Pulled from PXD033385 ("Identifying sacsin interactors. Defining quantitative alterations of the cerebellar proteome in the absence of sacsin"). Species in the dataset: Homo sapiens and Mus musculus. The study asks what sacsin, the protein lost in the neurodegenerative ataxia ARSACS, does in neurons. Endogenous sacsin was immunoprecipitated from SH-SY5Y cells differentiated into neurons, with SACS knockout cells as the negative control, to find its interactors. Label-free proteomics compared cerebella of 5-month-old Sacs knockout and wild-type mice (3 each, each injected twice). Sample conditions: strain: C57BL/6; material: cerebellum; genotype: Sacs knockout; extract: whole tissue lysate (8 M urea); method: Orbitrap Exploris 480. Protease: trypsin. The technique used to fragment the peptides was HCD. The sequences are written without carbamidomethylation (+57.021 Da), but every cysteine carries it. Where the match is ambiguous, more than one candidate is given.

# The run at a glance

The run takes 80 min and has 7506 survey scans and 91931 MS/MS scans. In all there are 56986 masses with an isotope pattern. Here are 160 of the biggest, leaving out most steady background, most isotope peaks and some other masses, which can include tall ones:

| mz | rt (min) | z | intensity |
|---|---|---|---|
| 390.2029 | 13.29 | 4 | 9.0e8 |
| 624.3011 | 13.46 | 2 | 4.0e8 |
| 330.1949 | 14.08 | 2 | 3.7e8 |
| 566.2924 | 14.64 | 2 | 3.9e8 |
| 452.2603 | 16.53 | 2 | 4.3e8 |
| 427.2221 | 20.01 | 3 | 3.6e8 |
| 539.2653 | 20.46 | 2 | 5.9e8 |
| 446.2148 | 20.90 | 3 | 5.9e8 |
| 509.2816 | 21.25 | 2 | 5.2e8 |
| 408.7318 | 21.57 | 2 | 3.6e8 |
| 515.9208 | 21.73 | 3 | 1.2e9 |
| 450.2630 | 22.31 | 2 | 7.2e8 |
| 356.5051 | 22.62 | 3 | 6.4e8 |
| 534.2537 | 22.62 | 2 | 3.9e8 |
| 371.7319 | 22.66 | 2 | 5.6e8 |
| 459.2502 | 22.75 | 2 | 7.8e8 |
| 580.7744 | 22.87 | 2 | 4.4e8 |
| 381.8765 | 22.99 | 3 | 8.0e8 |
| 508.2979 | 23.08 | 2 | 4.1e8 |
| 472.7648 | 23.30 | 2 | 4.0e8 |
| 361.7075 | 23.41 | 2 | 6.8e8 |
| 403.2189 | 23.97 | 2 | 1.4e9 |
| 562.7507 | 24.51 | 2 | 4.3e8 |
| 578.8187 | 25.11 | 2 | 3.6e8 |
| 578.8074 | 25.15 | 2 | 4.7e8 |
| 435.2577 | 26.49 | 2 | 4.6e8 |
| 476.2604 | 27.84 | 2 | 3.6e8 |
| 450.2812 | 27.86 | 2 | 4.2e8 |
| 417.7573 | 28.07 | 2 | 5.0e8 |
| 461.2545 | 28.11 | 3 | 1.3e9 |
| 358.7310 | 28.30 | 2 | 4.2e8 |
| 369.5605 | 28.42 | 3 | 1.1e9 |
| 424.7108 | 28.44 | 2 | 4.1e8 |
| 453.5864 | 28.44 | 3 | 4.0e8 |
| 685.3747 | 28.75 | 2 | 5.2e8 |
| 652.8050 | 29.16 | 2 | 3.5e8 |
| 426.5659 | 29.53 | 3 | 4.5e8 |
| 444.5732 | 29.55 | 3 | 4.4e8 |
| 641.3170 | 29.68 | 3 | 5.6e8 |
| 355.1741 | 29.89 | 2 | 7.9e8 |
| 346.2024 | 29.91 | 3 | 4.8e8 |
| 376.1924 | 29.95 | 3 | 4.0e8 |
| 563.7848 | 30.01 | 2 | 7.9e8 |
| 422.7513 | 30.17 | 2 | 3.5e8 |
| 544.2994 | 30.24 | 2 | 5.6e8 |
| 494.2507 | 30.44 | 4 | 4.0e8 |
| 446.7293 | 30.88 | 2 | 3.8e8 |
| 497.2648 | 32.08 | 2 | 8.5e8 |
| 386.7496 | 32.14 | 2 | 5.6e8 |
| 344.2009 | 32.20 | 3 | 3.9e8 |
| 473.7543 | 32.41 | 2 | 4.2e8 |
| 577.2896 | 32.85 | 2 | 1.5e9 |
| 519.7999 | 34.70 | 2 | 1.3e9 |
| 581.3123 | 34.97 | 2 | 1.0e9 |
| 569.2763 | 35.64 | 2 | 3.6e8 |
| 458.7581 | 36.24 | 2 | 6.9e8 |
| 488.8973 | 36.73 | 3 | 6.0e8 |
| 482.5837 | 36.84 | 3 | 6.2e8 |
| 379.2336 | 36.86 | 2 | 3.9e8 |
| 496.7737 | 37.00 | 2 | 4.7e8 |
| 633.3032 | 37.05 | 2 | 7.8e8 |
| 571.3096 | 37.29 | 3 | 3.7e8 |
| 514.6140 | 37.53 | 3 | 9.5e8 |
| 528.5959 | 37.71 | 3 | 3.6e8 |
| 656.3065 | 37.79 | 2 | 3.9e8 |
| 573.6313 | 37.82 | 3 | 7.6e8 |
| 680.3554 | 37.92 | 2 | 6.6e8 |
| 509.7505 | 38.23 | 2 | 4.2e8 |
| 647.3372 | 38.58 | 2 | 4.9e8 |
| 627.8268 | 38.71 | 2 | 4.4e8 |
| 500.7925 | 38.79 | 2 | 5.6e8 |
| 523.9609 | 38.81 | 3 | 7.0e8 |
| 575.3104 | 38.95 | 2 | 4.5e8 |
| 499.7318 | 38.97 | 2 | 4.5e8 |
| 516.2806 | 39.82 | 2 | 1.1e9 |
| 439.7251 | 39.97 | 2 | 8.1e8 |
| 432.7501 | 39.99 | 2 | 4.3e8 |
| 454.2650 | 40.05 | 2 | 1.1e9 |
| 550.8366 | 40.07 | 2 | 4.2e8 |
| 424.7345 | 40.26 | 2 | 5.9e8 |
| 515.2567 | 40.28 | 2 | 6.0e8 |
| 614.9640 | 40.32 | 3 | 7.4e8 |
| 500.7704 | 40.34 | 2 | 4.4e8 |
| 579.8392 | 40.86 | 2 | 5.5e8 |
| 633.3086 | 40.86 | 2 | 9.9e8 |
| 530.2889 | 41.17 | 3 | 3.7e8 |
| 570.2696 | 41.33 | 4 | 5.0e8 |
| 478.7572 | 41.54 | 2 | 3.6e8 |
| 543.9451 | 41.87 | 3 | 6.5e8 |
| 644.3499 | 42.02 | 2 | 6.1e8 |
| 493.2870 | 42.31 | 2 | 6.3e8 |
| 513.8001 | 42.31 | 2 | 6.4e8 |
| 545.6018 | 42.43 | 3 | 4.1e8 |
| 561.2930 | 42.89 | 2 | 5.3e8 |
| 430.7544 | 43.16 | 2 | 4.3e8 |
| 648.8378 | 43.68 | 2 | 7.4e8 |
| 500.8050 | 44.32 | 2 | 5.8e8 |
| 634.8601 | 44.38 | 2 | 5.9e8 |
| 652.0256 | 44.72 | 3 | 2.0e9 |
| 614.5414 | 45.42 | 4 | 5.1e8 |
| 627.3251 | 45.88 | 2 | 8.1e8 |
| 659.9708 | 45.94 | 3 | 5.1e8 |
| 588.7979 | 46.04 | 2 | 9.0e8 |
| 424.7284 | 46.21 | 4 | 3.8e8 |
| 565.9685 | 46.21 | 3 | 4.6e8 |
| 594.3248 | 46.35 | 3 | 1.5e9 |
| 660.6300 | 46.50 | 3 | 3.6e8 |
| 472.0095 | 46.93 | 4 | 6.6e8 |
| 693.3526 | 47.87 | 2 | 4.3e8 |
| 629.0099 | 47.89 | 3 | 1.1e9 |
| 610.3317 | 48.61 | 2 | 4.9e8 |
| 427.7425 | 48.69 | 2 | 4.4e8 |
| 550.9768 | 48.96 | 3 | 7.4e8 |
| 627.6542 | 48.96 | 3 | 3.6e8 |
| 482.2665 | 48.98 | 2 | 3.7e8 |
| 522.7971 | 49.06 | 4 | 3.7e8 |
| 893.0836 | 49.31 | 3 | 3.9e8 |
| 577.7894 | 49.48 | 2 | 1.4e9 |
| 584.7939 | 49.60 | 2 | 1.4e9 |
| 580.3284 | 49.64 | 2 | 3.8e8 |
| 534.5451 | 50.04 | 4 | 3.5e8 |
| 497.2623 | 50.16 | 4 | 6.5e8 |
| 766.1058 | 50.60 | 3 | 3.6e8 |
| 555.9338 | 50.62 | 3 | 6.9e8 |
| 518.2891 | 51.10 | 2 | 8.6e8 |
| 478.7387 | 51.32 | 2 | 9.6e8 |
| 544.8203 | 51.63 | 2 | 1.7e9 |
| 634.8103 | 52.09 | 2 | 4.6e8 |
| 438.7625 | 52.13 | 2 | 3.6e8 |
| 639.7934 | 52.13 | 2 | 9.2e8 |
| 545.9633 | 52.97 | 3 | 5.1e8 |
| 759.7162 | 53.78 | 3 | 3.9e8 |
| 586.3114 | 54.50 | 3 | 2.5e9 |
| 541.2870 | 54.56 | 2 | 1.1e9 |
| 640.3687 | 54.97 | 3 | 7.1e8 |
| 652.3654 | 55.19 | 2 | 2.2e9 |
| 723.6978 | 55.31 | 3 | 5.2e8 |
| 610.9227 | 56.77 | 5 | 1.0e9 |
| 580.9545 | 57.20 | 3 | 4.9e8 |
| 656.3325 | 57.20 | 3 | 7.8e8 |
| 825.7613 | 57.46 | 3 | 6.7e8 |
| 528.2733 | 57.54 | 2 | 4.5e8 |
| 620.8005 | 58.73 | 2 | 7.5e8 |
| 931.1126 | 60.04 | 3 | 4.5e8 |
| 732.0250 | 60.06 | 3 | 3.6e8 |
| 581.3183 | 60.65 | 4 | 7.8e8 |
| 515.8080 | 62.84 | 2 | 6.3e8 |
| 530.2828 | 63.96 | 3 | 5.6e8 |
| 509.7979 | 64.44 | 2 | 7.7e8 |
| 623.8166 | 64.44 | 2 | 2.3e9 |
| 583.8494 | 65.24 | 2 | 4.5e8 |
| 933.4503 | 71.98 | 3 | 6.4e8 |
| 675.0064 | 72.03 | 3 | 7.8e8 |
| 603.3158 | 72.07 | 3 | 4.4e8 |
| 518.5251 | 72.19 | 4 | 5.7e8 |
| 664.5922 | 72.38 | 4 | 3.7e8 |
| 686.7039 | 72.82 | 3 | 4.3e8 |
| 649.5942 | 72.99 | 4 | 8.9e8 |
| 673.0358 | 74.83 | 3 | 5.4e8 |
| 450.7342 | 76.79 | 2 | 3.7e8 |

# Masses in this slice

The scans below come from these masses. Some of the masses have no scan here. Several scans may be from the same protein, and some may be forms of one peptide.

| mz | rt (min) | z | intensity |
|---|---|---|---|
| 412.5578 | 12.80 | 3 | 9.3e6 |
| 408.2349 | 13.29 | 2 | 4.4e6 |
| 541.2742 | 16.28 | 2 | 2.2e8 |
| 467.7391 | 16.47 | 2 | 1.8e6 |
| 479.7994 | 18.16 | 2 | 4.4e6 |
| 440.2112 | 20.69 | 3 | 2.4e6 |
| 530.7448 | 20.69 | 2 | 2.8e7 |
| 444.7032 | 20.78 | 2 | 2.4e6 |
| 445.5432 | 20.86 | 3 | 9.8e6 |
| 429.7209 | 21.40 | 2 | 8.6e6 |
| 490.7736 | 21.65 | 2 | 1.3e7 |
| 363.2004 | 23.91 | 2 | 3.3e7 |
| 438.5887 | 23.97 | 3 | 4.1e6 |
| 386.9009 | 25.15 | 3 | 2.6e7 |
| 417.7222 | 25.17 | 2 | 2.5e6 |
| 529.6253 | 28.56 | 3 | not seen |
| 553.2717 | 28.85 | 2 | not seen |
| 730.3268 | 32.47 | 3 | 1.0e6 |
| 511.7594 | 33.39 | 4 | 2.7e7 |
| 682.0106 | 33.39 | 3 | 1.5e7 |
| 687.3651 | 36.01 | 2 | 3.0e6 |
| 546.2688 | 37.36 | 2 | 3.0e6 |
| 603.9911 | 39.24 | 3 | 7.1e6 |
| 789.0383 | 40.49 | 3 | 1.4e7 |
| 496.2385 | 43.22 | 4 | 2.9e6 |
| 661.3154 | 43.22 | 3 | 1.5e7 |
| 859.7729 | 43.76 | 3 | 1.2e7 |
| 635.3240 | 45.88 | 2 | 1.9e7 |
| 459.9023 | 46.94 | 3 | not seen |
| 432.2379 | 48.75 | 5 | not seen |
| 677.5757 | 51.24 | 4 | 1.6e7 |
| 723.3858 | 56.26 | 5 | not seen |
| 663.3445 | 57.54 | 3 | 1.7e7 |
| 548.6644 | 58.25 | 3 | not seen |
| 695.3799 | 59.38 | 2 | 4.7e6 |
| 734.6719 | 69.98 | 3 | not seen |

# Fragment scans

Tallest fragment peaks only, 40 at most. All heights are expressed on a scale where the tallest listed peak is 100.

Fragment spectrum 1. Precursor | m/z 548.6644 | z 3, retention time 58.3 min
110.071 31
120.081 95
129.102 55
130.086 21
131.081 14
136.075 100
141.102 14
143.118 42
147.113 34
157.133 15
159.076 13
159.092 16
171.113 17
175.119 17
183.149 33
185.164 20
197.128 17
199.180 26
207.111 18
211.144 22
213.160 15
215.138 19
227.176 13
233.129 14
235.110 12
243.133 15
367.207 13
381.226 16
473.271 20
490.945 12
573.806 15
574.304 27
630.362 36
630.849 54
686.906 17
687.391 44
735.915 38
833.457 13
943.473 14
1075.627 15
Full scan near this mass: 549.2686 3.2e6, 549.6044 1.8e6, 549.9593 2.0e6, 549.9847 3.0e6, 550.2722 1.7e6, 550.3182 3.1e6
Explained peaks: 129.102 is y1-H2O, 130.086 is y1-NH3, 131.081 is a2, 136.075 is Imm-Y, 147.113 is y1, 159.076 is b2, 686.906 is y13++, 1075.627 is y10
Top hit: SALLALYTARPGGILK (prob. 90%)

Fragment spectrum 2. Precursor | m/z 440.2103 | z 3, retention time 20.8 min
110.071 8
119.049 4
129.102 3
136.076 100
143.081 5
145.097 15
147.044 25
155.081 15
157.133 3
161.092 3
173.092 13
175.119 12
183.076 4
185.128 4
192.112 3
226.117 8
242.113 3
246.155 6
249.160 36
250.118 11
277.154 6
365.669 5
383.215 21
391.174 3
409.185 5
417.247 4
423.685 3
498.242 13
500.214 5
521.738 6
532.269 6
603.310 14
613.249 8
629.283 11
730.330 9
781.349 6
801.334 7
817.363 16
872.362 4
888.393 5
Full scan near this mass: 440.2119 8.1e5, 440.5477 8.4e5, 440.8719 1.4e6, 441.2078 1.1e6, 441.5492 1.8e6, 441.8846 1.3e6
Explained peaks: none made
Top hit: no reliable match

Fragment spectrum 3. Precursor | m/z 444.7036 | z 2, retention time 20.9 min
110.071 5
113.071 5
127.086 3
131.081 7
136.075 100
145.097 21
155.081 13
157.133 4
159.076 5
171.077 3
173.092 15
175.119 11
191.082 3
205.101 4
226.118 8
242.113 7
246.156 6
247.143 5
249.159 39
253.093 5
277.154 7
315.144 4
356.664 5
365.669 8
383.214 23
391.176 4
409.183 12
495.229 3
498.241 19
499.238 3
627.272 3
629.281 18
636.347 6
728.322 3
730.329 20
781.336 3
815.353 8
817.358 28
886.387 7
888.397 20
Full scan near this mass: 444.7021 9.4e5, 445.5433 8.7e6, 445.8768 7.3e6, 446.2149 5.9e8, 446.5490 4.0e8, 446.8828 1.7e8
Explained peaks: 110.071 is Imm-H, 131.081 is a2, 159.076 is b2, 175.119 is y1, 242.113 is b3-H2O, 246.156 is y2, 315.144 is y5++, 356.664 is y6-H2O++, 365.669 is y6++, 383.214 is y3, 409.183 is y7++, 498.241 is y4, 629.281 is y5, 730.329 is y6, 817.358 is y7, 888.397 is precursor
Top hit: ASTMDHAR (prob. 99%)

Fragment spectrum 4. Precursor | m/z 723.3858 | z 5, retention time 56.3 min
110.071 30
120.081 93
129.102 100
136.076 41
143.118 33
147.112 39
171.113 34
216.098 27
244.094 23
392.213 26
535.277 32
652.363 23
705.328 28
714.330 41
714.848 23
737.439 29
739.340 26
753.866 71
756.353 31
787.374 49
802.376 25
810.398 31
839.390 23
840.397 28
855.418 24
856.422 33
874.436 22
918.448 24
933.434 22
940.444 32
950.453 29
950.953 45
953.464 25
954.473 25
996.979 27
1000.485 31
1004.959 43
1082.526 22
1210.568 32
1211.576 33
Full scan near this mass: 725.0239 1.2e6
Explained peaks: 120.081 is Imm-F, 136.076 is Imm-Y, 705.328 is y11++, 737.439 is b16++, 753.866 is y12++, 810.398 is y13++, 874.436 is y14++, 953.464 is y16++, 996.979 is y17++
Top hit: GRGALLAVKPLGPTAAFSASQIPSEREDVQYDLR (prob. 60%)

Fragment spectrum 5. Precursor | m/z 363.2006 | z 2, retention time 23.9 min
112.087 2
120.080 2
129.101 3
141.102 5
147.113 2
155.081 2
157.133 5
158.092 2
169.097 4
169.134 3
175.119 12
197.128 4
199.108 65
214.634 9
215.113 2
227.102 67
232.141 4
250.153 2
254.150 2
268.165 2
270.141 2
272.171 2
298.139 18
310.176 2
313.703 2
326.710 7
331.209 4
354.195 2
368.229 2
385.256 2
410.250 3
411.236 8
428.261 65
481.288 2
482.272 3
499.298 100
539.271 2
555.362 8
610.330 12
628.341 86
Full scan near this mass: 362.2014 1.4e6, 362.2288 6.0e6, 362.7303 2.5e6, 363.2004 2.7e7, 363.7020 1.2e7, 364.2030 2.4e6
Explained peaks: 112.087 is Imm-R-NH3, 141.102 is internal AP-CO, 158.092 is y1-NH3, 169.097 is internal AP, 169.134 is internal PV-CO, 175.119 is y1, 197.128 is internal PV, 199.108 is a2, 214.634 is y4++, 215.113 is y2-NH3, 227.102 is b2, 232.141 is y2, 250.153 is y5++, 254.150 is internal PVG, 268.165 is internal APV, 270.141 is a3, 298.139 is b3, 331.209 is y3, 354.195 is precursor-H2O++, 410.250 is y4-H2O, 411.236 is y4-NH3, 428.261 is y4, 482.272 is y5-NH3, 499.298 is y5, 610.330 is y6-H2O, 628.341 is y6
Top hit: PEAPVGR (prob. 99%)

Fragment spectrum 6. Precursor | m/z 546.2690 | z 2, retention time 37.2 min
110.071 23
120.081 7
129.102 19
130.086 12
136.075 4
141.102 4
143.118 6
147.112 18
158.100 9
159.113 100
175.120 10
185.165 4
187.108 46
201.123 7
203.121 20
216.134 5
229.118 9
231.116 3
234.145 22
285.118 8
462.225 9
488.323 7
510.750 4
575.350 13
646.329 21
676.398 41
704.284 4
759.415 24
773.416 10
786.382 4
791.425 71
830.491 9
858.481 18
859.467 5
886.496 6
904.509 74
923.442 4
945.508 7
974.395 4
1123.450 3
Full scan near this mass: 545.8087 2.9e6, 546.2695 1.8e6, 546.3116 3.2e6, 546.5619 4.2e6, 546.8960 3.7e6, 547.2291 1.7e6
Explained peaks: 110.071 is Imm-H, 120.081 is Imm-F, 129.102 is y1-H2O, 130.086 is y1-NH3, 141.102 is a2, 147.112 is y1, 462.225 is y7++, 510.750 is y8++, 786.382 is y6, 923.442 is y7
Top hit: APHDFMFVK (prob. 90%)
Another precursor seems to contribute: SVIDTSTIVR, charge 2, m/z 545.81; its peaks: 175.120 is y1, 187.108 is b2, 575.350 is y5, 676.398 is y6, 791.425 is y7, 904.509 is y8

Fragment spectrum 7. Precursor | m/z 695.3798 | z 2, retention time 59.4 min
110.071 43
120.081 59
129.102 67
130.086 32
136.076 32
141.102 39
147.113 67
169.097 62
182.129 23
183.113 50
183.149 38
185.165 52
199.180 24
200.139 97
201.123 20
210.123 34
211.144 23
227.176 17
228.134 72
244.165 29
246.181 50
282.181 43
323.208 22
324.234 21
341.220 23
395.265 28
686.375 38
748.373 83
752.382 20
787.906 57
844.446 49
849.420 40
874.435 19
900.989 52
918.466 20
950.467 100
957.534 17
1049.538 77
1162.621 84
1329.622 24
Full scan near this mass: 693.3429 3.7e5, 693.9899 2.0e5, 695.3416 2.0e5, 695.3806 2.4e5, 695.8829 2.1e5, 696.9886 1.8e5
Explained peaks: 129.102 is y1-H2O, 130.086 is y1-NH3, 147.113 is y1, 183.113 is internal VT-H2O, 200.139 is a2, 201.123 is internal VT, 210.123 is b2-H2O, 228.134 is b2, 323.208 is b3-H2O, 341.220 is b3, 686.375 is precursor-H2O++, 748.373 is y6, 849.420 is y7, 950.467 is y8, 1049.538 is y9, 1162.621 is y10
Top hit: QVIVTTPMEMLK (prob. 99%)

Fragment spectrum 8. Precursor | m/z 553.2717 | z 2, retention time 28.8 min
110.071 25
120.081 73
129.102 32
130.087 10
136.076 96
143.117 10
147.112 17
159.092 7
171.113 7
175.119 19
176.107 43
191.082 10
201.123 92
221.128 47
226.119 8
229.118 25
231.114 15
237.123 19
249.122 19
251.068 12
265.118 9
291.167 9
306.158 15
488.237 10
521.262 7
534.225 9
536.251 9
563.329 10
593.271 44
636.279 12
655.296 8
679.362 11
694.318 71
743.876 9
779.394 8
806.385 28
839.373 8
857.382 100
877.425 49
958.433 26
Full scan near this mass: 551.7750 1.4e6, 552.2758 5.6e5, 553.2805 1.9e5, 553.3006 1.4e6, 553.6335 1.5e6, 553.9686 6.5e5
Explained peaks: 129.102 is y1-H2O, 130.087 is y1-NH3, 147.112 is y1, 201.123 is a2, 229.118 is b2, 291.167 is y3, 521.262 is y5, 636.279 is y6, 806.385 is y8, 877.425 is y9
Top hit: DIAGLDTEGSK (prob. 99%)

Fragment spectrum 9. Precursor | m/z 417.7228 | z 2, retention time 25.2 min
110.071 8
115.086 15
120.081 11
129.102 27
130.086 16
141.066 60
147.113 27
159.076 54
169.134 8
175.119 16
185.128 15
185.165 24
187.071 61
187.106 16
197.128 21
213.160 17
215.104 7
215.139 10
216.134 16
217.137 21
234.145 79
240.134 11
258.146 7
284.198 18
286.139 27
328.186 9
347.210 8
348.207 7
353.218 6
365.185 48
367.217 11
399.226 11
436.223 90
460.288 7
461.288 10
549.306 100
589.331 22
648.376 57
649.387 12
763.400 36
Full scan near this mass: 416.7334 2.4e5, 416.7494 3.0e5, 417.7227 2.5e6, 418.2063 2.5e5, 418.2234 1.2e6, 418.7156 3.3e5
Explained peaks: 129.102 is y1-H2O, 130.086 is y1-NH3, 147.113 is y1, 159.076 is a2, 185.128 is internal LA, 185.165 is internal VL-CO, 187.071 is b2, 187.106 is internal DV-CO, 213.160 is internal VL, 215.104 is internal DV, 216.134 is y2-H2O, 234.145 is y2, 258.146 is a3, 284.198 is internal VLA, 286.139 is b3, 328.186 is internal DVL, 365.185 is y3, 399.226 is b4, 436.223 is y4, 549.306 is y5, 648.376 is y6, 763.400 is y7
Top hit: ADVLAMSK (prob. 99%)

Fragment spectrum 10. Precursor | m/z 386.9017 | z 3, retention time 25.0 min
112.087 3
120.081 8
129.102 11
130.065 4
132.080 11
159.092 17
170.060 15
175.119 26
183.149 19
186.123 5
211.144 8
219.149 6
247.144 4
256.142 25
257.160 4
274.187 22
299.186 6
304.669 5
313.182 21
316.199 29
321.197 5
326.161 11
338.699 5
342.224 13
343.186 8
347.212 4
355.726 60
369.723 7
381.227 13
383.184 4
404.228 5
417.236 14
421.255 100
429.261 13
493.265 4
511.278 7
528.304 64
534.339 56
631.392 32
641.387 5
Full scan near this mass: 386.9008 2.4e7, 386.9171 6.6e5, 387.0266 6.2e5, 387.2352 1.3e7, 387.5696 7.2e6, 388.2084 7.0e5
Explained peaks: 112.087 is Imm-R-NH3, 120.081 is Imm-F, 159.092 is Imm-W, 175.119 is y1, 183.149 is internal PL-CO, 186.123 is internal GK, 211.144 is internal PL, 219.149 is internal FV-CO, 247.144 is internal FV, 256.142 is b4-NH3++, 257.160 is y2-NH3, 274.187 is y2, 304.669 is b5-NH3++, 313.182 is b5++, 316.199 is y5++, 326.161 is b2-NH3, 342.224 is internal RGK, 343.186 is b2, 369.723 is b6++, 381.227 is precursor-NH3+++, 383.184 is b3-NH3, 404.228 is y3-NH3, 421.255 is y3, 511.278 is b4-NH3, 528.304 is b4, 534.339 is y4, 631.392 is y5
Top hit: WRGKPLFVR (prob. 99%)

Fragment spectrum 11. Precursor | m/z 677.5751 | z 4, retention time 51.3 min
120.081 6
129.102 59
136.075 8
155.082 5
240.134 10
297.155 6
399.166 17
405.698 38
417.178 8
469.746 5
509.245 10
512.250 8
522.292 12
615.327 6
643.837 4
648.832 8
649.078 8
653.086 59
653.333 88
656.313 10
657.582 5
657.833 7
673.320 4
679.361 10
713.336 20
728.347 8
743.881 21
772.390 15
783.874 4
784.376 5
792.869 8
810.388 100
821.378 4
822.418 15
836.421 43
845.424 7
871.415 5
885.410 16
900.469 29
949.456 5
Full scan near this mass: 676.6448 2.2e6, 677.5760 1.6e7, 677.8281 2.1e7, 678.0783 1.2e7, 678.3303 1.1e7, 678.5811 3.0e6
Explained peaks: 120.081 is Imm-F, 136.075 is Imm-Y, 155.082 is internal PG, 405.698 is y8++, 469.746 is y9++, 509.245 is y5, 522.292 is b10-H3PO4++, 615.327 is b11-H3PO4++, 643.837 is b12-H3PO4++, 653.086 is precursor-H3PO4++++, 653.333 is precursor-H3PO4++++ iso1, 656.313 is y6, 673.320 is precursor-NH3++++, 679.361 is b13-H3PO4++, 713.336 is y7, 728.347 is b13++, 743.881 is b14-H3PO4++, 772.390 is b15-H3PO4++, 783.874 is y15++, 784.376 is y15++ iso1, 792.869 is b14++, 810.388 is y8, 821.378 is b15++, 836.421 is b16-H3PO4++, 885.410 is b16++, 900.469 is b17-H3PO4++, 949.456 is b17++
Top hit: GRGLS[Phospho]LSRFSWGAEGQKPGFGYGGR (prob. 40%); or GRGLSLS[Phospho]RFSWGAEGQKPGFGYGGR (prob. 25%); or GRGLSLSRFS[Phospho]WGAEGQKPGFGYGGR (prob. 20%)

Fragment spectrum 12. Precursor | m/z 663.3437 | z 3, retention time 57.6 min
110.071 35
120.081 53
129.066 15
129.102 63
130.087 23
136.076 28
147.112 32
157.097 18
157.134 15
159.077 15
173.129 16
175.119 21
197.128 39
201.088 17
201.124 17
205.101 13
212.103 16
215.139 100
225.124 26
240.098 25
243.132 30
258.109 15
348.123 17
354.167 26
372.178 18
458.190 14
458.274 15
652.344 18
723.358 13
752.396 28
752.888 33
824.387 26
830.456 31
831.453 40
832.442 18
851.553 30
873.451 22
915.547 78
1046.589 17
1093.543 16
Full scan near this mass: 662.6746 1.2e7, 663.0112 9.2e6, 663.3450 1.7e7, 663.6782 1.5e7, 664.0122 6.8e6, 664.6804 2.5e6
Explained peaks: 129.102 is y1-H2O, 130.087 is y1-NH3, 147.112 is y1, 215.139 is a2, 225.124 is b2-H2O, 243.132 is b2, 354.167 is b3-H2O, 372.178 is b3, 458.190 is internal AEQE, 458.274 is y8++, 652.344 is y11++, 752.396 is y13++, 851.553 is y8-CH4SO, 873.451 is y15++, 915.547 is y8, 1046.589 is y9
Top hit: EIEIAEQEMPALM[Oxidation]ALRK (prob. 90%)

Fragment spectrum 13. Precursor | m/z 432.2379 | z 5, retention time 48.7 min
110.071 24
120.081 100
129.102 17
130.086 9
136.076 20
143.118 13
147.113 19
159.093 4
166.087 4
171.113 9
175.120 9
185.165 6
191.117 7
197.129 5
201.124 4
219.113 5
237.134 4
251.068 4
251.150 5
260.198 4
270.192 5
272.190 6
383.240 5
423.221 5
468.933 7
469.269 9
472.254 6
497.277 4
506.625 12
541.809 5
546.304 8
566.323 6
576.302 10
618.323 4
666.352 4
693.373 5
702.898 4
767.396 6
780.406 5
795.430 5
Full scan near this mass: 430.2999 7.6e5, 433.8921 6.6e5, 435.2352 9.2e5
Explained peaks: 110.071 is Imm-H, 120.081 is Imm-F, 129.102 is y1-H2O, 130.086 is y1-NH3, 136.076 is Imm-Y, 143.118 is internal AV-CO, 147.113 is y1, 171.113 is internal AV, 191.117 is a2, 201.124 is internal IS, 219.113 is b2, 237.134 is internal HV, 251.150 is internal LH, 270.192 is internal RI, 383.240 is y3, 546.304 is y4, 576.302 is y15+++, 693.373 is y5, 780.406 is y6, 795.430 is y14++
Top hit: FAVLHGEAPRISVSFYHVK (prob. 90%)

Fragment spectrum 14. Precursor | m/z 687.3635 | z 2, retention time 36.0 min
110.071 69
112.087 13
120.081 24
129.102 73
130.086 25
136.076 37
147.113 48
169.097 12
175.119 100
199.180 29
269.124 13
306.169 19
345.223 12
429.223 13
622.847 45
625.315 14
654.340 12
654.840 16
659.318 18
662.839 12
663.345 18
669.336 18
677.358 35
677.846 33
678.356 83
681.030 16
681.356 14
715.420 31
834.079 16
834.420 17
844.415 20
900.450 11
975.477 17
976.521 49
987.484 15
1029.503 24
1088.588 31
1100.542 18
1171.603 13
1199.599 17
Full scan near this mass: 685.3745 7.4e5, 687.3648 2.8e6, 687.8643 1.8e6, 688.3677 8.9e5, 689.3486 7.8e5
Explained peaks: 112.087 is Imm-R-NH3, 175.119 is y1, 269.124 is b2-NH3, 345.223 is y3, 622.847 is y10++, 659.318 is b5, 678.356 is precursor-H2O++, 715.420 is y6, 900.450 is b7, 975.477 is y8, 1029.503 is b8, 1088.588 is y9, 1100.542 is b9, 1199.599 is b10
Top hit: ERLMELQEAVR (prob. 99%)

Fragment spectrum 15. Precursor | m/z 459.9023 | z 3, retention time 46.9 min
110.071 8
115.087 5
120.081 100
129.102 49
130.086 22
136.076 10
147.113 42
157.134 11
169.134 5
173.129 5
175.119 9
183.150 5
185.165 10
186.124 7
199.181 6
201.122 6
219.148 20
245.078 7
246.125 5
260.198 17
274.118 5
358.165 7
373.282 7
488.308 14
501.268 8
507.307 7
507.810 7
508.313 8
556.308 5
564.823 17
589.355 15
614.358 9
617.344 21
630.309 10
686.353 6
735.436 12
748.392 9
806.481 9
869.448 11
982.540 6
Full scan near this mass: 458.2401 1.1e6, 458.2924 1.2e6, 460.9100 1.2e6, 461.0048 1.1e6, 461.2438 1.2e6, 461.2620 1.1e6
Explained peaks: 129.102 is y1-H2O, 130.086 is y1-NH3, 147.113 is y1, 186.124 is b2, 260.198 is y2, 373.282 is y3, 488.308 is y4, 501.268 is b5, 630.309 is b6, 748.392 is y6
Top hit: GKISDEMEDIIK (prob. 99%)

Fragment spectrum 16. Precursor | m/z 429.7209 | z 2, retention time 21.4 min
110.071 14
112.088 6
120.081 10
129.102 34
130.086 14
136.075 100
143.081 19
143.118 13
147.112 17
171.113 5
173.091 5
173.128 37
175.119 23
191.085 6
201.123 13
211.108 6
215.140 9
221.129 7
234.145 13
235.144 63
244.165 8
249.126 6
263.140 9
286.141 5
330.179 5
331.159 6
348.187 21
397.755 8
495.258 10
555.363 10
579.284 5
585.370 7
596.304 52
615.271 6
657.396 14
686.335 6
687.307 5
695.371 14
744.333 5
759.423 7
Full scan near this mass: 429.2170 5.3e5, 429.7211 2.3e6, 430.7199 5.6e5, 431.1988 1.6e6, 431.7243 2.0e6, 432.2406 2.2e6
Explained peaks: 120.081 is Imm-F, 129.102 is y1-H2O, 130.086 is y1-NH3, 136.075 is Imm-Y, 147.112 is y1, 173.128 is internal VT-CO, 201.123 is internal VT, 234.145 is y2, 235.144 is a2, 263.140 is b2, 330.179 is y3-H2O, 331.159 is y3-NH3, 348.187 is y3, 495.258 is y4, 596.304 is y5, 695.371 is y6
Top hit: YVTFNSK (prob. 99%)

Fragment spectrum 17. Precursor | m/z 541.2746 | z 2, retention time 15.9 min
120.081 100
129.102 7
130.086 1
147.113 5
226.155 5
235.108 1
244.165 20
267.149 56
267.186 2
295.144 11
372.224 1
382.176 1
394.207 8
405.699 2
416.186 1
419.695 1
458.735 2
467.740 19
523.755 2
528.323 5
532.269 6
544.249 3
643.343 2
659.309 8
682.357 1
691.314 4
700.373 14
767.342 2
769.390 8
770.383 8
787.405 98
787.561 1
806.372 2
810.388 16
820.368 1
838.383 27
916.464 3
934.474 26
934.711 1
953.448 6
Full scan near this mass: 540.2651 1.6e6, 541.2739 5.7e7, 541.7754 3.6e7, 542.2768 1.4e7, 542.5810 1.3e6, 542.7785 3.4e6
Explained peaks: 120.081 is Imm-F, 129.102 is y1-H2O, 130.086 is y1-NH3, 147.113 is y1, 226.155 is y2-H2O, 235.108 is internal FS, 244.165 is y2, 267.149 is a2, 295.144 is b2, 372.224 is y4, 382.176 is b3, 394.207 is y8++, 416.186 is internal SGDR, 419.695 is b8++, 458.735 is y9-H2O++, 467.740 is y9++, 528.323 is y5, 532.269 is precursor-H2O++, 682.357 is y7-H2O, 700.373 is y7, 767.342 is b7, 769.390 is y8-H2O, 770.383 is y8-NH3, 787.405 is y8, 810.388 is a8, 820.368 is b8-H2O, 838.383 is b8, 916.464 is y9-H2O, 934.474 is y9
Top hit: FFSGDRGAPK (prob. 99%)

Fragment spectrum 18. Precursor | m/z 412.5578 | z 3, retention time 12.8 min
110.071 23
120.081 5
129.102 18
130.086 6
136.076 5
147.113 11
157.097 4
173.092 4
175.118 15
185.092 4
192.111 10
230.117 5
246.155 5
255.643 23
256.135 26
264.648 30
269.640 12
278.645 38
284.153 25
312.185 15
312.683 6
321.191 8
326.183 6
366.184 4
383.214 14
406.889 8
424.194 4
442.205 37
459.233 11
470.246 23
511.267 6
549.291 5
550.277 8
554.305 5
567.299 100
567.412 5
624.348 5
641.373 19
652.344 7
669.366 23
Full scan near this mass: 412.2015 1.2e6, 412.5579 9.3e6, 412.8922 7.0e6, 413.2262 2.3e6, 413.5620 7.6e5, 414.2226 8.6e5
Explained peaks: 110.071 is Imm-H, 157.097 is internal SP-CO, 175.118 is y1, 185.092 is internal SP, 192.111 is y3++, 230.117 is b4++, 246.155 is y2, 269.640 is b5-H2O++, 278.645 is b5++, 284.153 is y5++, 326.183 is b6-H2O++, 366.184 is y3-NH3, 383.214 is y3, 442.205 is b4-NH3, 459.233 is b4, 470.246 is y4, 549.291 is y5-H2O, 550.277 is y5-NH3, 554.305 is y10++, 567.299 is y5, 641.373 is a6, 652.344 is b6-NH3, 669.366 is b6
Top hit: QSRSPLPSHAR (prob. 99%)

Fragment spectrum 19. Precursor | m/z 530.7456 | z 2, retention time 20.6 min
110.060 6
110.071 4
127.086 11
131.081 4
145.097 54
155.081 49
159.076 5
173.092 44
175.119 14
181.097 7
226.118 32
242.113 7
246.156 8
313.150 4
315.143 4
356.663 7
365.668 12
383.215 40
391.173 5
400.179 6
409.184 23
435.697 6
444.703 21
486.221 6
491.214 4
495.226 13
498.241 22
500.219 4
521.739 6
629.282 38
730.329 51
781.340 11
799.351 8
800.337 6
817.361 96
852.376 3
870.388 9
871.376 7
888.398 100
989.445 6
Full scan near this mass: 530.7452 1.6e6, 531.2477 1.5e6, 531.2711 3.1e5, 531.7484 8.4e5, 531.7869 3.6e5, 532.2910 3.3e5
Compared with scan 3, this peptide measures about 172.08 Da heavier. The peaks in common include that scan's y3, y4, y5, y5++, y6, y6++, y7 and y7++.
Explained peaks: 110.071 is Imm-H, 131.081 is internal AS-CO, 145.097 is a2, 155.081 is b2-H2O, 159.076 is internal AS, 173.092 is b2, 175.119 is y1, 226.118 is b3-H2O, 246.156 is y2, 313.150 is b4-H2O, 315.143 is y5++, 356.663 is y6-H2O++, 365.668 is y6++, 383.215 is y3, 400.179 is y7-H2O++, 409.184 is y7++, 435.697 is y8-H2O++, 444.703 is y8++, 486.221 is y9-H2O++, 495.226 is y9++, 498.241 is y4, 521.739 is precursor-H2O++, 629.282 is y5, 730.329 is y6, 799.351 is y7-H2O, 800.337 is y7-NH3, 817.361 is y7, 870.388 is y8-H2O, 871.376 is y8-NH3, 888.398 is y8, 989.445 is y9
Top hit: ATASTMDHAR (prob. 99%)

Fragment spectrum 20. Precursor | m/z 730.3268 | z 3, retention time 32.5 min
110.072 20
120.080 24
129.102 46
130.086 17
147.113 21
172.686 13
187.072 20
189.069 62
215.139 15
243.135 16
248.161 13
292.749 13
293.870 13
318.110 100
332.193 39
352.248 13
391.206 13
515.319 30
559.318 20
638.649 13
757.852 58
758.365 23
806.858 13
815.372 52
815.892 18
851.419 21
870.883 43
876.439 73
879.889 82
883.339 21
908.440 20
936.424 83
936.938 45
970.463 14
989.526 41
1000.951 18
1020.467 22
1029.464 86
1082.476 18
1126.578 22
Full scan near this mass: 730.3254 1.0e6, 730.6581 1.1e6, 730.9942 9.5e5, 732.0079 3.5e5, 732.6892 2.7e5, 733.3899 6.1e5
Explained peaks: 110.072 is Imm-H, 129.102 is y1-H2O, 130.086 is y1-NH3, 147.113 is y1, 187.072 is internal GE, 189.069 is b2, 215.139 is internal IT, 243.135 is internal EI, 318.110 is b3, 332.193 is y3, 559.318 is y5, 757.852 is y14++, 758.365 is y7-NH3, 806.858 is y15-NH3++, 815.372 is y15++, 870.883 is y16-H2O++, 876.439 is y8, 879.889 is y16++, 936.424 is y17++, 989.526 is y9, 1000.951 is y18++, 1020.467 is y19-H2O++, 1029.464 is y19++, 1126.578 is y10
Top hit: MGEIEDGDTDHITTDVQGQK (prob. 99%)

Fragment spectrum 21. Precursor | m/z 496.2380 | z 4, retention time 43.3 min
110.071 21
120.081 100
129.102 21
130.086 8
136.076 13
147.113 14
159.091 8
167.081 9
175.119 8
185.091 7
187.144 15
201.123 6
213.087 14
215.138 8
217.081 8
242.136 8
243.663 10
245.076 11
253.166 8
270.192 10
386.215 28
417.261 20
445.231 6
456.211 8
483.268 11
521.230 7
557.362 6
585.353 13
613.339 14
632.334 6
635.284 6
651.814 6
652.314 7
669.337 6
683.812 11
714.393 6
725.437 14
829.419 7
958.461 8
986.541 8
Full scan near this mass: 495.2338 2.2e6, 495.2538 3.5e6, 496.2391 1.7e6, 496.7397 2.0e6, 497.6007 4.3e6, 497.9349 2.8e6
Explained peaks: 110.071 is Imm-H, 136.076 is Imm-Y, 159.091 is Imm-W, 175.119 is y1, 242.136 is y5++, 386.215 is y4, 483.268 is y5
Top hit: HAAYSVGWEMAPAGAPGPGR (prob. 60%)
Another precursor seems to contribute: LRFPAEDEFPDLSSHNNHM[Oxidation]AK, charge 5, m/z 495.03; its peaks: 147.113 is y1, 270.192 is b2, 417.261 is b3, 585.353 is b5, 714.393 is b6, 829.419 is b7, 958.461 is b8

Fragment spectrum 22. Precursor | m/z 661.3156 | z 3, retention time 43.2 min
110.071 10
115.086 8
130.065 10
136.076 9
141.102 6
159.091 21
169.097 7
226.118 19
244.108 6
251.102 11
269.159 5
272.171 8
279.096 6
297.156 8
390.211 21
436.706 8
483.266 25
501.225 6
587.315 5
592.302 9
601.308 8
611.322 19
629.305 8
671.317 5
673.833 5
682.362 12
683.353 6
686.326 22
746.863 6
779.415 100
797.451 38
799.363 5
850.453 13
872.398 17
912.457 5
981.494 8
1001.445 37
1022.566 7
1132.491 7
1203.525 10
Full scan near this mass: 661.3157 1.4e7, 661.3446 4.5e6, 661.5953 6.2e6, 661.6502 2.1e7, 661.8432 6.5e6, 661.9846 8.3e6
Explained peaks: 110.071 is Imm-H, 136.076 is Imm-Y, 141.102 is internal AP-CO, 159.091 is Imm-W, 169.097 is internal AP, 226.118 is internal PAG, 244.108 is internal GW, 251.102 is internal YS, 297.156 is internal APAG, 390.211 is y9++, 436.706 is b8++, 483.266 is y5, 501.225 is b9++, 601.308 is a6, 611.322 is y7, 629.305 is b6, 682.362 is y8, 686.326 is b7, 779.415 is y9, 850.453 is y10, 872.398 is b8, 981.494 is y11, 1001.445 is b9, 1132.491 is b10, 1203.525 is b11
Top hit: HAAYSVGWEMAPAGAPGPGR (prob. 90%)

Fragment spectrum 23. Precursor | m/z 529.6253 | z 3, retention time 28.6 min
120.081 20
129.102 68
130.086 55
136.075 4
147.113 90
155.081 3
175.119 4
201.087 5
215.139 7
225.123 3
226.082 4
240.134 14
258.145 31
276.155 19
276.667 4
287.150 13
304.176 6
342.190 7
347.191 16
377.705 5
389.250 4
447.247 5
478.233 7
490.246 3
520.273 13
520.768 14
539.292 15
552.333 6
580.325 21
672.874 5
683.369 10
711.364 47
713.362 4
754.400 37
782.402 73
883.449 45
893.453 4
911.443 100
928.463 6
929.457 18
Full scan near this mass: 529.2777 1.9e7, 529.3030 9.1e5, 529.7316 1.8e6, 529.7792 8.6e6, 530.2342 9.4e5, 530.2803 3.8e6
Explained peaks: 129.102 is y1-H2O, 130.086 is y1-NH3, 147.113 is y1, 215.139 is a2, 225.123 is b2-H2O, 447.247 is y8++, 539.292 is y10++, 672.874 is y13++, 928.463 is b9-H2O
Top hit: ELGPLPSHDAGRLPK (prob. 80%); or EIGQSVDEVEKLIK (prob. 5%)
Another precursor seems to contribute: FRYLMAEK, charge 2, m/z 529.28; its peaks: 276.155 is y2, 304.176 is b2, 347.191 is y3, 478.233 is y4, 580.325 is b4, 711.364 is b5, 782.402 is b6, 911.443 is b7

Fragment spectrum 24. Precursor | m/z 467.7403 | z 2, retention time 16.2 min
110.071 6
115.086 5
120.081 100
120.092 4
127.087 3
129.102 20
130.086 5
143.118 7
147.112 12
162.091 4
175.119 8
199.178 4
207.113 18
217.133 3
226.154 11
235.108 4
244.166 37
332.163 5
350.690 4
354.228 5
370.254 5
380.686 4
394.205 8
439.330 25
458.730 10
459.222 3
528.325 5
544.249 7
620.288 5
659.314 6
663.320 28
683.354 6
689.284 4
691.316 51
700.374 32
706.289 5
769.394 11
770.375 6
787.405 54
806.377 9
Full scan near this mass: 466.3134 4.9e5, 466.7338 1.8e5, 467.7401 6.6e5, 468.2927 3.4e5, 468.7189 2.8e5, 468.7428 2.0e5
Compared with scan 17, the neutral mass is about 147.07 Da lighter. Recurring here: scan 17's y1, y2, y5, y7, y8 and y8++. Shifted by that mass: that scan's b3 to 235.108 (b2 here), b8 to 691.316 (b7 here).
Explained peaks: 120.081 is Imm-F, 129.102 is y1-H2O, 130.086 is y1-NH3, 147.112 is y1, 207.113 is a2, 226.154 is y2-H2O, 235.108 is b2, 244.166 is y2, 350.690 is y7++, 394.205 is y8++, 528.325 is y5, 663.320 is a7, 683.354 is y7-NH3, 691.316 is b7, 700.374 is y7, 769.394 is y8-H2O, 770.375 is y8-NH3, 787.405 is y8
Top hit: FSGDRGAPK (prob. 99%)

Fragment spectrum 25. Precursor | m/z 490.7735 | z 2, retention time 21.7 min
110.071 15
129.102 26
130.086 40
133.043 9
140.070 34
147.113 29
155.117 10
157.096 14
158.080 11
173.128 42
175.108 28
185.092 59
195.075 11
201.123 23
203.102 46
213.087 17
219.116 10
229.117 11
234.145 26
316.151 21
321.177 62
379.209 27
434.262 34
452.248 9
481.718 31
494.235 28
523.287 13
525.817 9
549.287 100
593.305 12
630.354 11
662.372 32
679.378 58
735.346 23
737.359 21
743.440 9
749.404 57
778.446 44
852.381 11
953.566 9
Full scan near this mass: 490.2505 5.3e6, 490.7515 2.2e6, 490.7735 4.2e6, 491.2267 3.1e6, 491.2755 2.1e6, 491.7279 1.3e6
Explained peaks: 129.102 is y1-H2O, 130.086 is y1-NH3, 147.113 is y1, 175.108 is a2, 185.092 is b2-H2O, 201.123 is y2-NH3, 203.102 is b2, 452.248 is y4, 523.287 is y5, 679.378 is y7, 778.446 is y8
Top hit: TTVGVAYAAK (prob. 99%)

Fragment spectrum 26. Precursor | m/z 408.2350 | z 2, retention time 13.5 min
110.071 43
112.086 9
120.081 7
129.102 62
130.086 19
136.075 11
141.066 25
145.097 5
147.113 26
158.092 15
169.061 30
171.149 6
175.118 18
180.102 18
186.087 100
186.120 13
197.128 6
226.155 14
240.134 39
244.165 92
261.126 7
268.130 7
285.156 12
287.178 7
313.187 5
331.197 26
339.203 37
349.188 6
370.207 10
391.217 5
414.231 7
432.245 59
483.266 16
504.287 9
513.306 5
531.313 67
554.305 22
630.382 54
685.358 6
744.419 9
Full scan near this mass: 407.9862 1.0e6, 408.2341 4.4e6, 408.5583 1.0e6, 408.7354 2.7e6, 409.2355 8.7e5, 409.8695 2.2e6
Explained peaks: 129.102 is y1-H2O, 130.086 is y1-NH3, 147.113 is y1, 158.092 is a2, 169.061 is b2-NH3, 186.087 is b2, 226.155 is y2-H2O, 244.165 is y2, 268.130 is b3-NH3, 285.156 is b3, 313.187 is y3-H2O, 331.197 is y3, 414.231 is y4-H2O, 432.245 is y4, 513.306 is y5-H2O, 531.313 is y5, 630.382 is y6, 744.419 is y7
Top hit: ANVVTSPK (prob. 99%)

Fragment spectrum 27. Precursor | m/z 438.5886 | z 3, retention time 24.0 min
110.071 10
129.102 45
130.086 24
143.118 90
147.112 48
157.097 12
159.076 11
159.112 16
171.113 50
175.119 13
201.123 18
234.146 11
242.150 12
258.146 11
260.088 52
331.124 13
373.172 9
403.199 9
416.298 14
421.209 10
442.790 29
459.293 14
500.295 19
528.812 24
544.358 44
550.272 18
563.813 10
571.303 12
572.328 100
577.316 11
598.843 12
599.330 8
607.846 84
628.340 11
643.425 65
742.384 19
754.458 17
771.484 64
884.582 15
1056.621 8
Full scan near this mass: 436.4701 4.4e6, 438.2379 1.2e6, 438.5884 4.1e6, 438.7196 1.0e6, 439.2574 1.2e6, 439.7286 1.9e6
Explained peaks: 129.102 is y1-H2O, 130.086 is y1-NH3, 143.118 is a2, 147.112 is y1, 159.076 is internal AS, 171.113 is b2, 242.150 is internal LQ, 258.146 is b3, 260.088 is internal SGD, 331.124 is internal ASGD, 373.172 is internal SGDL, 416.298 is y3, 442.790 is y7++, 528.812 is y9++, 544.358 is y4, 563.813 is y10-NH3++, 572.328 is y10++, 598.843 is y11-H2O++, 599.330 is y11-NH3++, 607.846 is y11++, 643.425 is y5, 754.458 is y6-NH3, 771.484 is y6, 1056.621 is y9
Top hit: VASGDLQVQRLK (prob. 99%)

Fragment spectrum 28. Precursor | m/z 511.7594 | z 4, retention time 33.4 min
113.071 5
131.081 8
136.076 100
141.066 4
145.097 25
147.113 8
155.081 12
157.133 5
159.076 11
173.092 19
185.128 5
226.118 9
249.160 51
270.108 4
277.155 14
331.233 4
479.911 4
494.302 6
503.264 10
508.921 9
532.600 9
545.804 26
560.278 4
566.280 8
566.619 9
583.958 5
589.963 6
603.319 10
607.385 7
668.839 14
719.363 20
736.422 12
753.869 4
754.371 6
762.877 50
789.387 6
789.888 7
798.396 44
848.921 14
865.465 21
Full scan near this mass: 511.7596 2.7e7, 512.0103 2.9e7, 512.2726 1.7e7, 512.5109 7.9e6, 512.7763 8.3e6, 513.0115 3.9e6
Explained peaks: 131.081 is internal AS-CO, 136.076 is Imm-Y, 141.066 is internal AS-H2O, 145.097 is internal AT-CO, 155.081 is internal AT-H2O, 157.133 is internal LA-CO, 159.076 is internal AS, 173.092 is internal AT, 185.128 is internal LA, 249.160 is a2, 277.155 is b2, 479.911 is y12+++, 508.921 is y13+++, 532.600 is y14+++, 545.804 is y9++, 566.280 is y15+++, 566.619 is y15+++ iso1, 589.963 is y16+++, 603.319 is y10++, 668.839 is y11++, 719.363 is y12++, 753.869 is y13-H2O++, 754.371 is y13-NH3++, 762.877 is y13++, 789.387 is y14-H2O++, 789.888 is y14-NH3++, 798.396 is y14++, 848.921 is y15++
Top hit: YLATASTMDHARHGFLPR (prob. 90%)

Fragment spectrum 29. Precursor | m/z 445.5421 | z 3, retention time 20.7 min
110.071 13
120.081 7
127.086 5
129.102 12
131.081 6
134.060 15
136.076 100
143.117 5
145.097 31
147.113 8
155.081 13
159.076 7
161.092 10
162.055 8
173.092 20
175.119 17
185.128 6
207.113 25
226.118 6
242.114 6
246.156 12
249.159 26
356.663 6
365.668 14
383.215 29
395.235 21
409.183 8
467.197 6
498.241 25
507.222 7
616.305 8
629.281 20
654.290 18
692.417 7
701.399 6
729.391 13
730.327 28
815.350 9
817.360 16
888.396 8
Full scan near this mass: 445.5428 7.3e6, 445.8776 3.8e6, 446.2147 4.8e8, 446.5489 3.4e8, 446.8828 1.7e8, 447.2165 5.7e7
Explained peaks: 110.071 is Imm-H, 136.076 is Imm-Y, 175.119 is y1, 242.114 is internal AST[Dehydrated], 246.156 is y2, 249.159 is a2, 383.215 is y3, 498.241 is y4, 815.350 is y7
Top hit: YLATAST[Dehydrated]M[Oxidation]DHAR (prob. 20%); or YLATAS[Dehydrated]TM[Oxidation]DHAR (prob. 10%)

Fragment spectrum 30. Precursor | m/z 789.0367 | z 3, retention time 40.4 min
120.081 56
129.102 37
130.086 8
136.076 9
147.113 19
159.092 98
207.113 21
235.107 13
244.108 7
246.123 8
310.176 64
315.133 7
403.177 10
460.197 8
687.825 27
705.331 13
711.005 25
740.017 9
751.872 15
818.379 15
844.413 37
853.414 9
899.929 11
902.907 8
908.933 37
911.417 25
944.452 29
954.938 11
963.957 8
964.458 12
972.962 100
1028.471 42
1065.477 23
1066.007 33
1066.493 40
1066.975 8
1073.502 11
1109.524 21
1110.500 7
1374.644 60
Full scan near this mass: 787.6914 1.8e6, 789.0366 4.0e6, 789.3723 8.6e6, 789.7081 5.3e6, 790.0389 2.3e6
Explained peaks: 120.081 is Imm-F, 129.102 is y1-H2O, 130.086 is y1-NH3, 136.076 is Imm-Y, 147.113 is y1, 159.092 is Imm-W, 207.113 is a2, 235.107 is b2, 244.108 is internal WG, 310.176 is y2, 403.177 is b3-H2O, 460.197 is b4-H2O, 687.825 is y13++, 711.005 is y20+++, 740.017 is y21+++, 751.872 is y14++, 844.413 is y16++, 853.414 is y8, 899.929 is y17-H2O++, 908.933 is y17++, 944.452 is y18++, 963.957 is y19-H2O++, 964.458 is y19-NH3++, 972.962 is y19++, 1028.471 is b20++, 1066.007 is y20++, 1073.502 is y10, 1109.524 is y21++, 1374.644 is y13
Top hit: FSWGAEGQKPGFGYGGRASDYK (prob. 99%)

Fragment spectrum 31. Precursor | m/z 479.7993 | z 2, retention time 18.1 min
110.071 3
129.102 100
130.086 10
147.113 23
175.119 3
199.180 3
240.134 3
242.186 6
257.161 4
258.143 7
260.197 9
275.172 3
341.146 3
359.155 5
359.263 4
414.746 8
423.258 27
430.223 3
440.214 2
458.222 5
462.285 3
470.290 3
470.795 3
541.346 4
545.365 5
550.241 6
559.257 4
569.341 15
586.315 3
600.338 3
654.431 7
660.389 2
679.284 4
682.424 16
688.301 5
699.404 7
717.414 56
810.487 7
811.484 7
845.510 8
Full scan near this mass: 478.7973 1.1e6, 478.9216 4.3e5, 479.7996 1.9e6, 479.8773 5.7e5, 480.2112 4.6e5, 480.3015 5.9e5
Explained peaks: 129.102 is y1-H2O, 130.086 is y1-NH3, 147.113 is y1, 242.186 is b2, 260.197 is y2, 359.155 is internal GDSV, 359.263 is y3, 414.746 is y8-NH3++, 423.258 is y8++, 470.795 is precursor-H2O++, 545.365 is y5, 600.338 is b6, 660.389 is y6, 699.404 is b7, 717.414 is y7, 845.510 is y8
Top hit: LKGDSVVLK (prob. 99%)

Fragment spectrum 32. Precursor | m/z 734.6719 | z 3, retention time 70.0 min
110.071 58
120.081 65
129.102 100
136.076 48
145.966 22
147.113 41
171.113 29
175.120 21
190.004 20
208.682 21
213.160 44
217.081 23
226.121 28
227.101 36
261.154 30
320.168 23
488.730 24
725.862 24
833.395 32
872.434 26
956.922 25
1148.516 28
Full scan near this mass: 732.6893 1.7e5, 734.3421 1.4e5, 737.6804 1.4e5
Explained peaks: none made
Top hit: no confident match

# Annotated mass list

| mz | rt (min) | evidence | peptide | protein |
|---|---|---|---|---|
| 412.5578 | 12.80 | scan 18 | QSRSPLPSHAR | Mbp |
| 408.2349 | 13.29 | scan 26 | ANVVTSPK | Camk2d (or a close relative) |
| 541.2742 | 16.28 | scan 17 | FFSGDRGAPK | Mbp (or a close relative) |
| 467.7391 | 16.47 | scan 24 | FSGDRGAPK | Mbp (or a close relative) |
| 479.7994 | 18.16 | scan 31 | LKGDSVVLK | Igsf8 |
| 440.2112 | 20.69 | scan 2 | unknown | - |
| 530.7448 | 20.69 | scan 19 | ATASTMDHAR | Mbp (or a close relative) |
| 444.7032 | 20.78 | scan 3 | ASTMDHAR | Mbp (or a close relative) |
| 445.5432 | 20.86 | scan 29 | YLATAST[Dehydrated]M[Oxidation]DHAR (only a guess) | Mbp (or a close relative), if the peptide is right |
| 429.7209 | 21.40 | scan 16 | YVTFNSK | Slc38a1 |
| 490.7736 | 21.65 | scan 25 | TTVGVAYAAK | Uqcrfs1 (or a close relative) |
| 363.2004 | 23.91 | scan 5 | PEAPVGR | Igsf8 |
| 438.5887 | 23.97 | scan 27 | VASGDLQVQRLK | Igsf8 |
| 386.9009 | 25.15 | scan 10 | WRGKPLFVR | Uqcrfs1 (or a close relative) |
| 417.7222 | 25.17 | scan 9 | ADVLAMSK | Uqcrfs1 |
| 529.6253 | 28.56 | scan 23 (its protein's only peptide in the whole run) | ELGPLPSHDAGRLPK (uncertain) | Slc41a3, if the peptide is right (rests on one peptide) |
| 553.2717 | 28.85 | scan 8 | DIAGLDTEGSK | Spag9 |
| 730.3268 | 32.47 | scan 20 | MGEIEDGDTDHITTDVQGQK | Inpp4b |
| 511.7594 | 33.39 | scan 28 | YLATASTMDHARHGFLPR | Mbp (or a close relative) |
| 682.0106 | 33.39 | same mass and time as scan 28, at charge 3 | YLATASTMDHARHGFLPR | Mbp (or a close relative) |
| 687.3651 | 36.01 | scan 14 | ERLMELQEAVR | Spag9 (or a close relative) |
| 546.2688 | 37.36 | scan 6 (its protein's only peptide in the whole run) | APHDFMFVK | Dpp8 (rests on one peptide) |
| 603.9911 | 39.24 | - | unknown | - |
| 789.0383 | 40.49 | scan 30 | FSWGAEGQKPGFGYGGRASDYK | Mbp (or a close relative) |
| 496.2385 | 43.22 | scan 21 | HAAYSVGWEMAPAGAPGPGR (uncertain) | Igsf8, if the peptide is right |
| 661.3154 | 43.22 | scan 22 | HAAYSVGWEMAPAGAPGPGR | Igsf8 |
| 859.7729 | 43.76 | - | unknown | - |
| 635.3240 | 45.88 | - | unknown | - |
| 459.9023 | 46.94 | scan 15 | GKISDEMEDIIK | Ggct |
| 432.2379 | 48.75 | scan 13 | FAVLHGEAPRISVSFYHVK | Eif3b |
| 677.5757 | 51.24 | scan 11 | GRGLS[Phospho]LSRFSWGAEGQKPGFGYGGR (site uncertain) | Mbp (or a close relative) |
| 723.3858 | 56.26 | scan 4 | GRGALLAVKPLGPTAAFSASQIPSEREDVQYDLR (uncertain) | Pip5k1c, if the peptide is right |
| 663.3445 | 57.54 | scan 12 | EIEIAEQEMPALM[Oxidation]ALRK | Ahcyl2 |
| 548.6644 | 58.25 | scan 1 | SALLALYTARPGGILK | Inpp4b |
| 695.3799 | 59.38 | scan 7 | QVIVTTPMEMLK | Slc25a22 |
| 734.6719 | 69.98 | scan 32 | unknown | - |

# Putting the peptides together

- Scans 1 and 20: 2 peptides of Type II inositol 3,4-bisphosphate 4-phosphatase (Inpp4b, Q6P1Y8). These scans cover residues 169-188 and 451-466 of its 924 residues.
- Scans 3, 11, 17, 18, 19, 24, 28 and 30: 8 peptides of Isoform 4 of Myelin basic protein (Mbp, P04370-4). These scans cover residues 13-30, 43-52, 63-73 and 130-159 of its 195 residues. 7 of the peptides could also come from a close relative. Scan 29 may belong here too.
- Scans 5, 22, 27 and 31: 4 peptides of Immunoglobulin superfamily member 8 (Igsf8, Q8R366). These scans cover residues 93-111, 205-211 and 336-355 of its 611 residues. Scan 21 may belong here too.
- Scans 8 and 14: 2 peptides of C-Jun-amino-terminal kinase-interacting protein 4 (Spag9, Q58A65). These scans cover residues 520-530 and 715-725 of its 1321 residues. 1 of the peptides could also come from a close relative.
- Scans 9, 10 and 25: 3 peptides of Cytochrome b-c1 complex subunit Rieske, mitochondrial (Uqcrfs1, Q9CR68). These scans cover residues 121-130, 144-151 and 169-177 of its 274 residues. 2 of the peptides could also come from a close relative.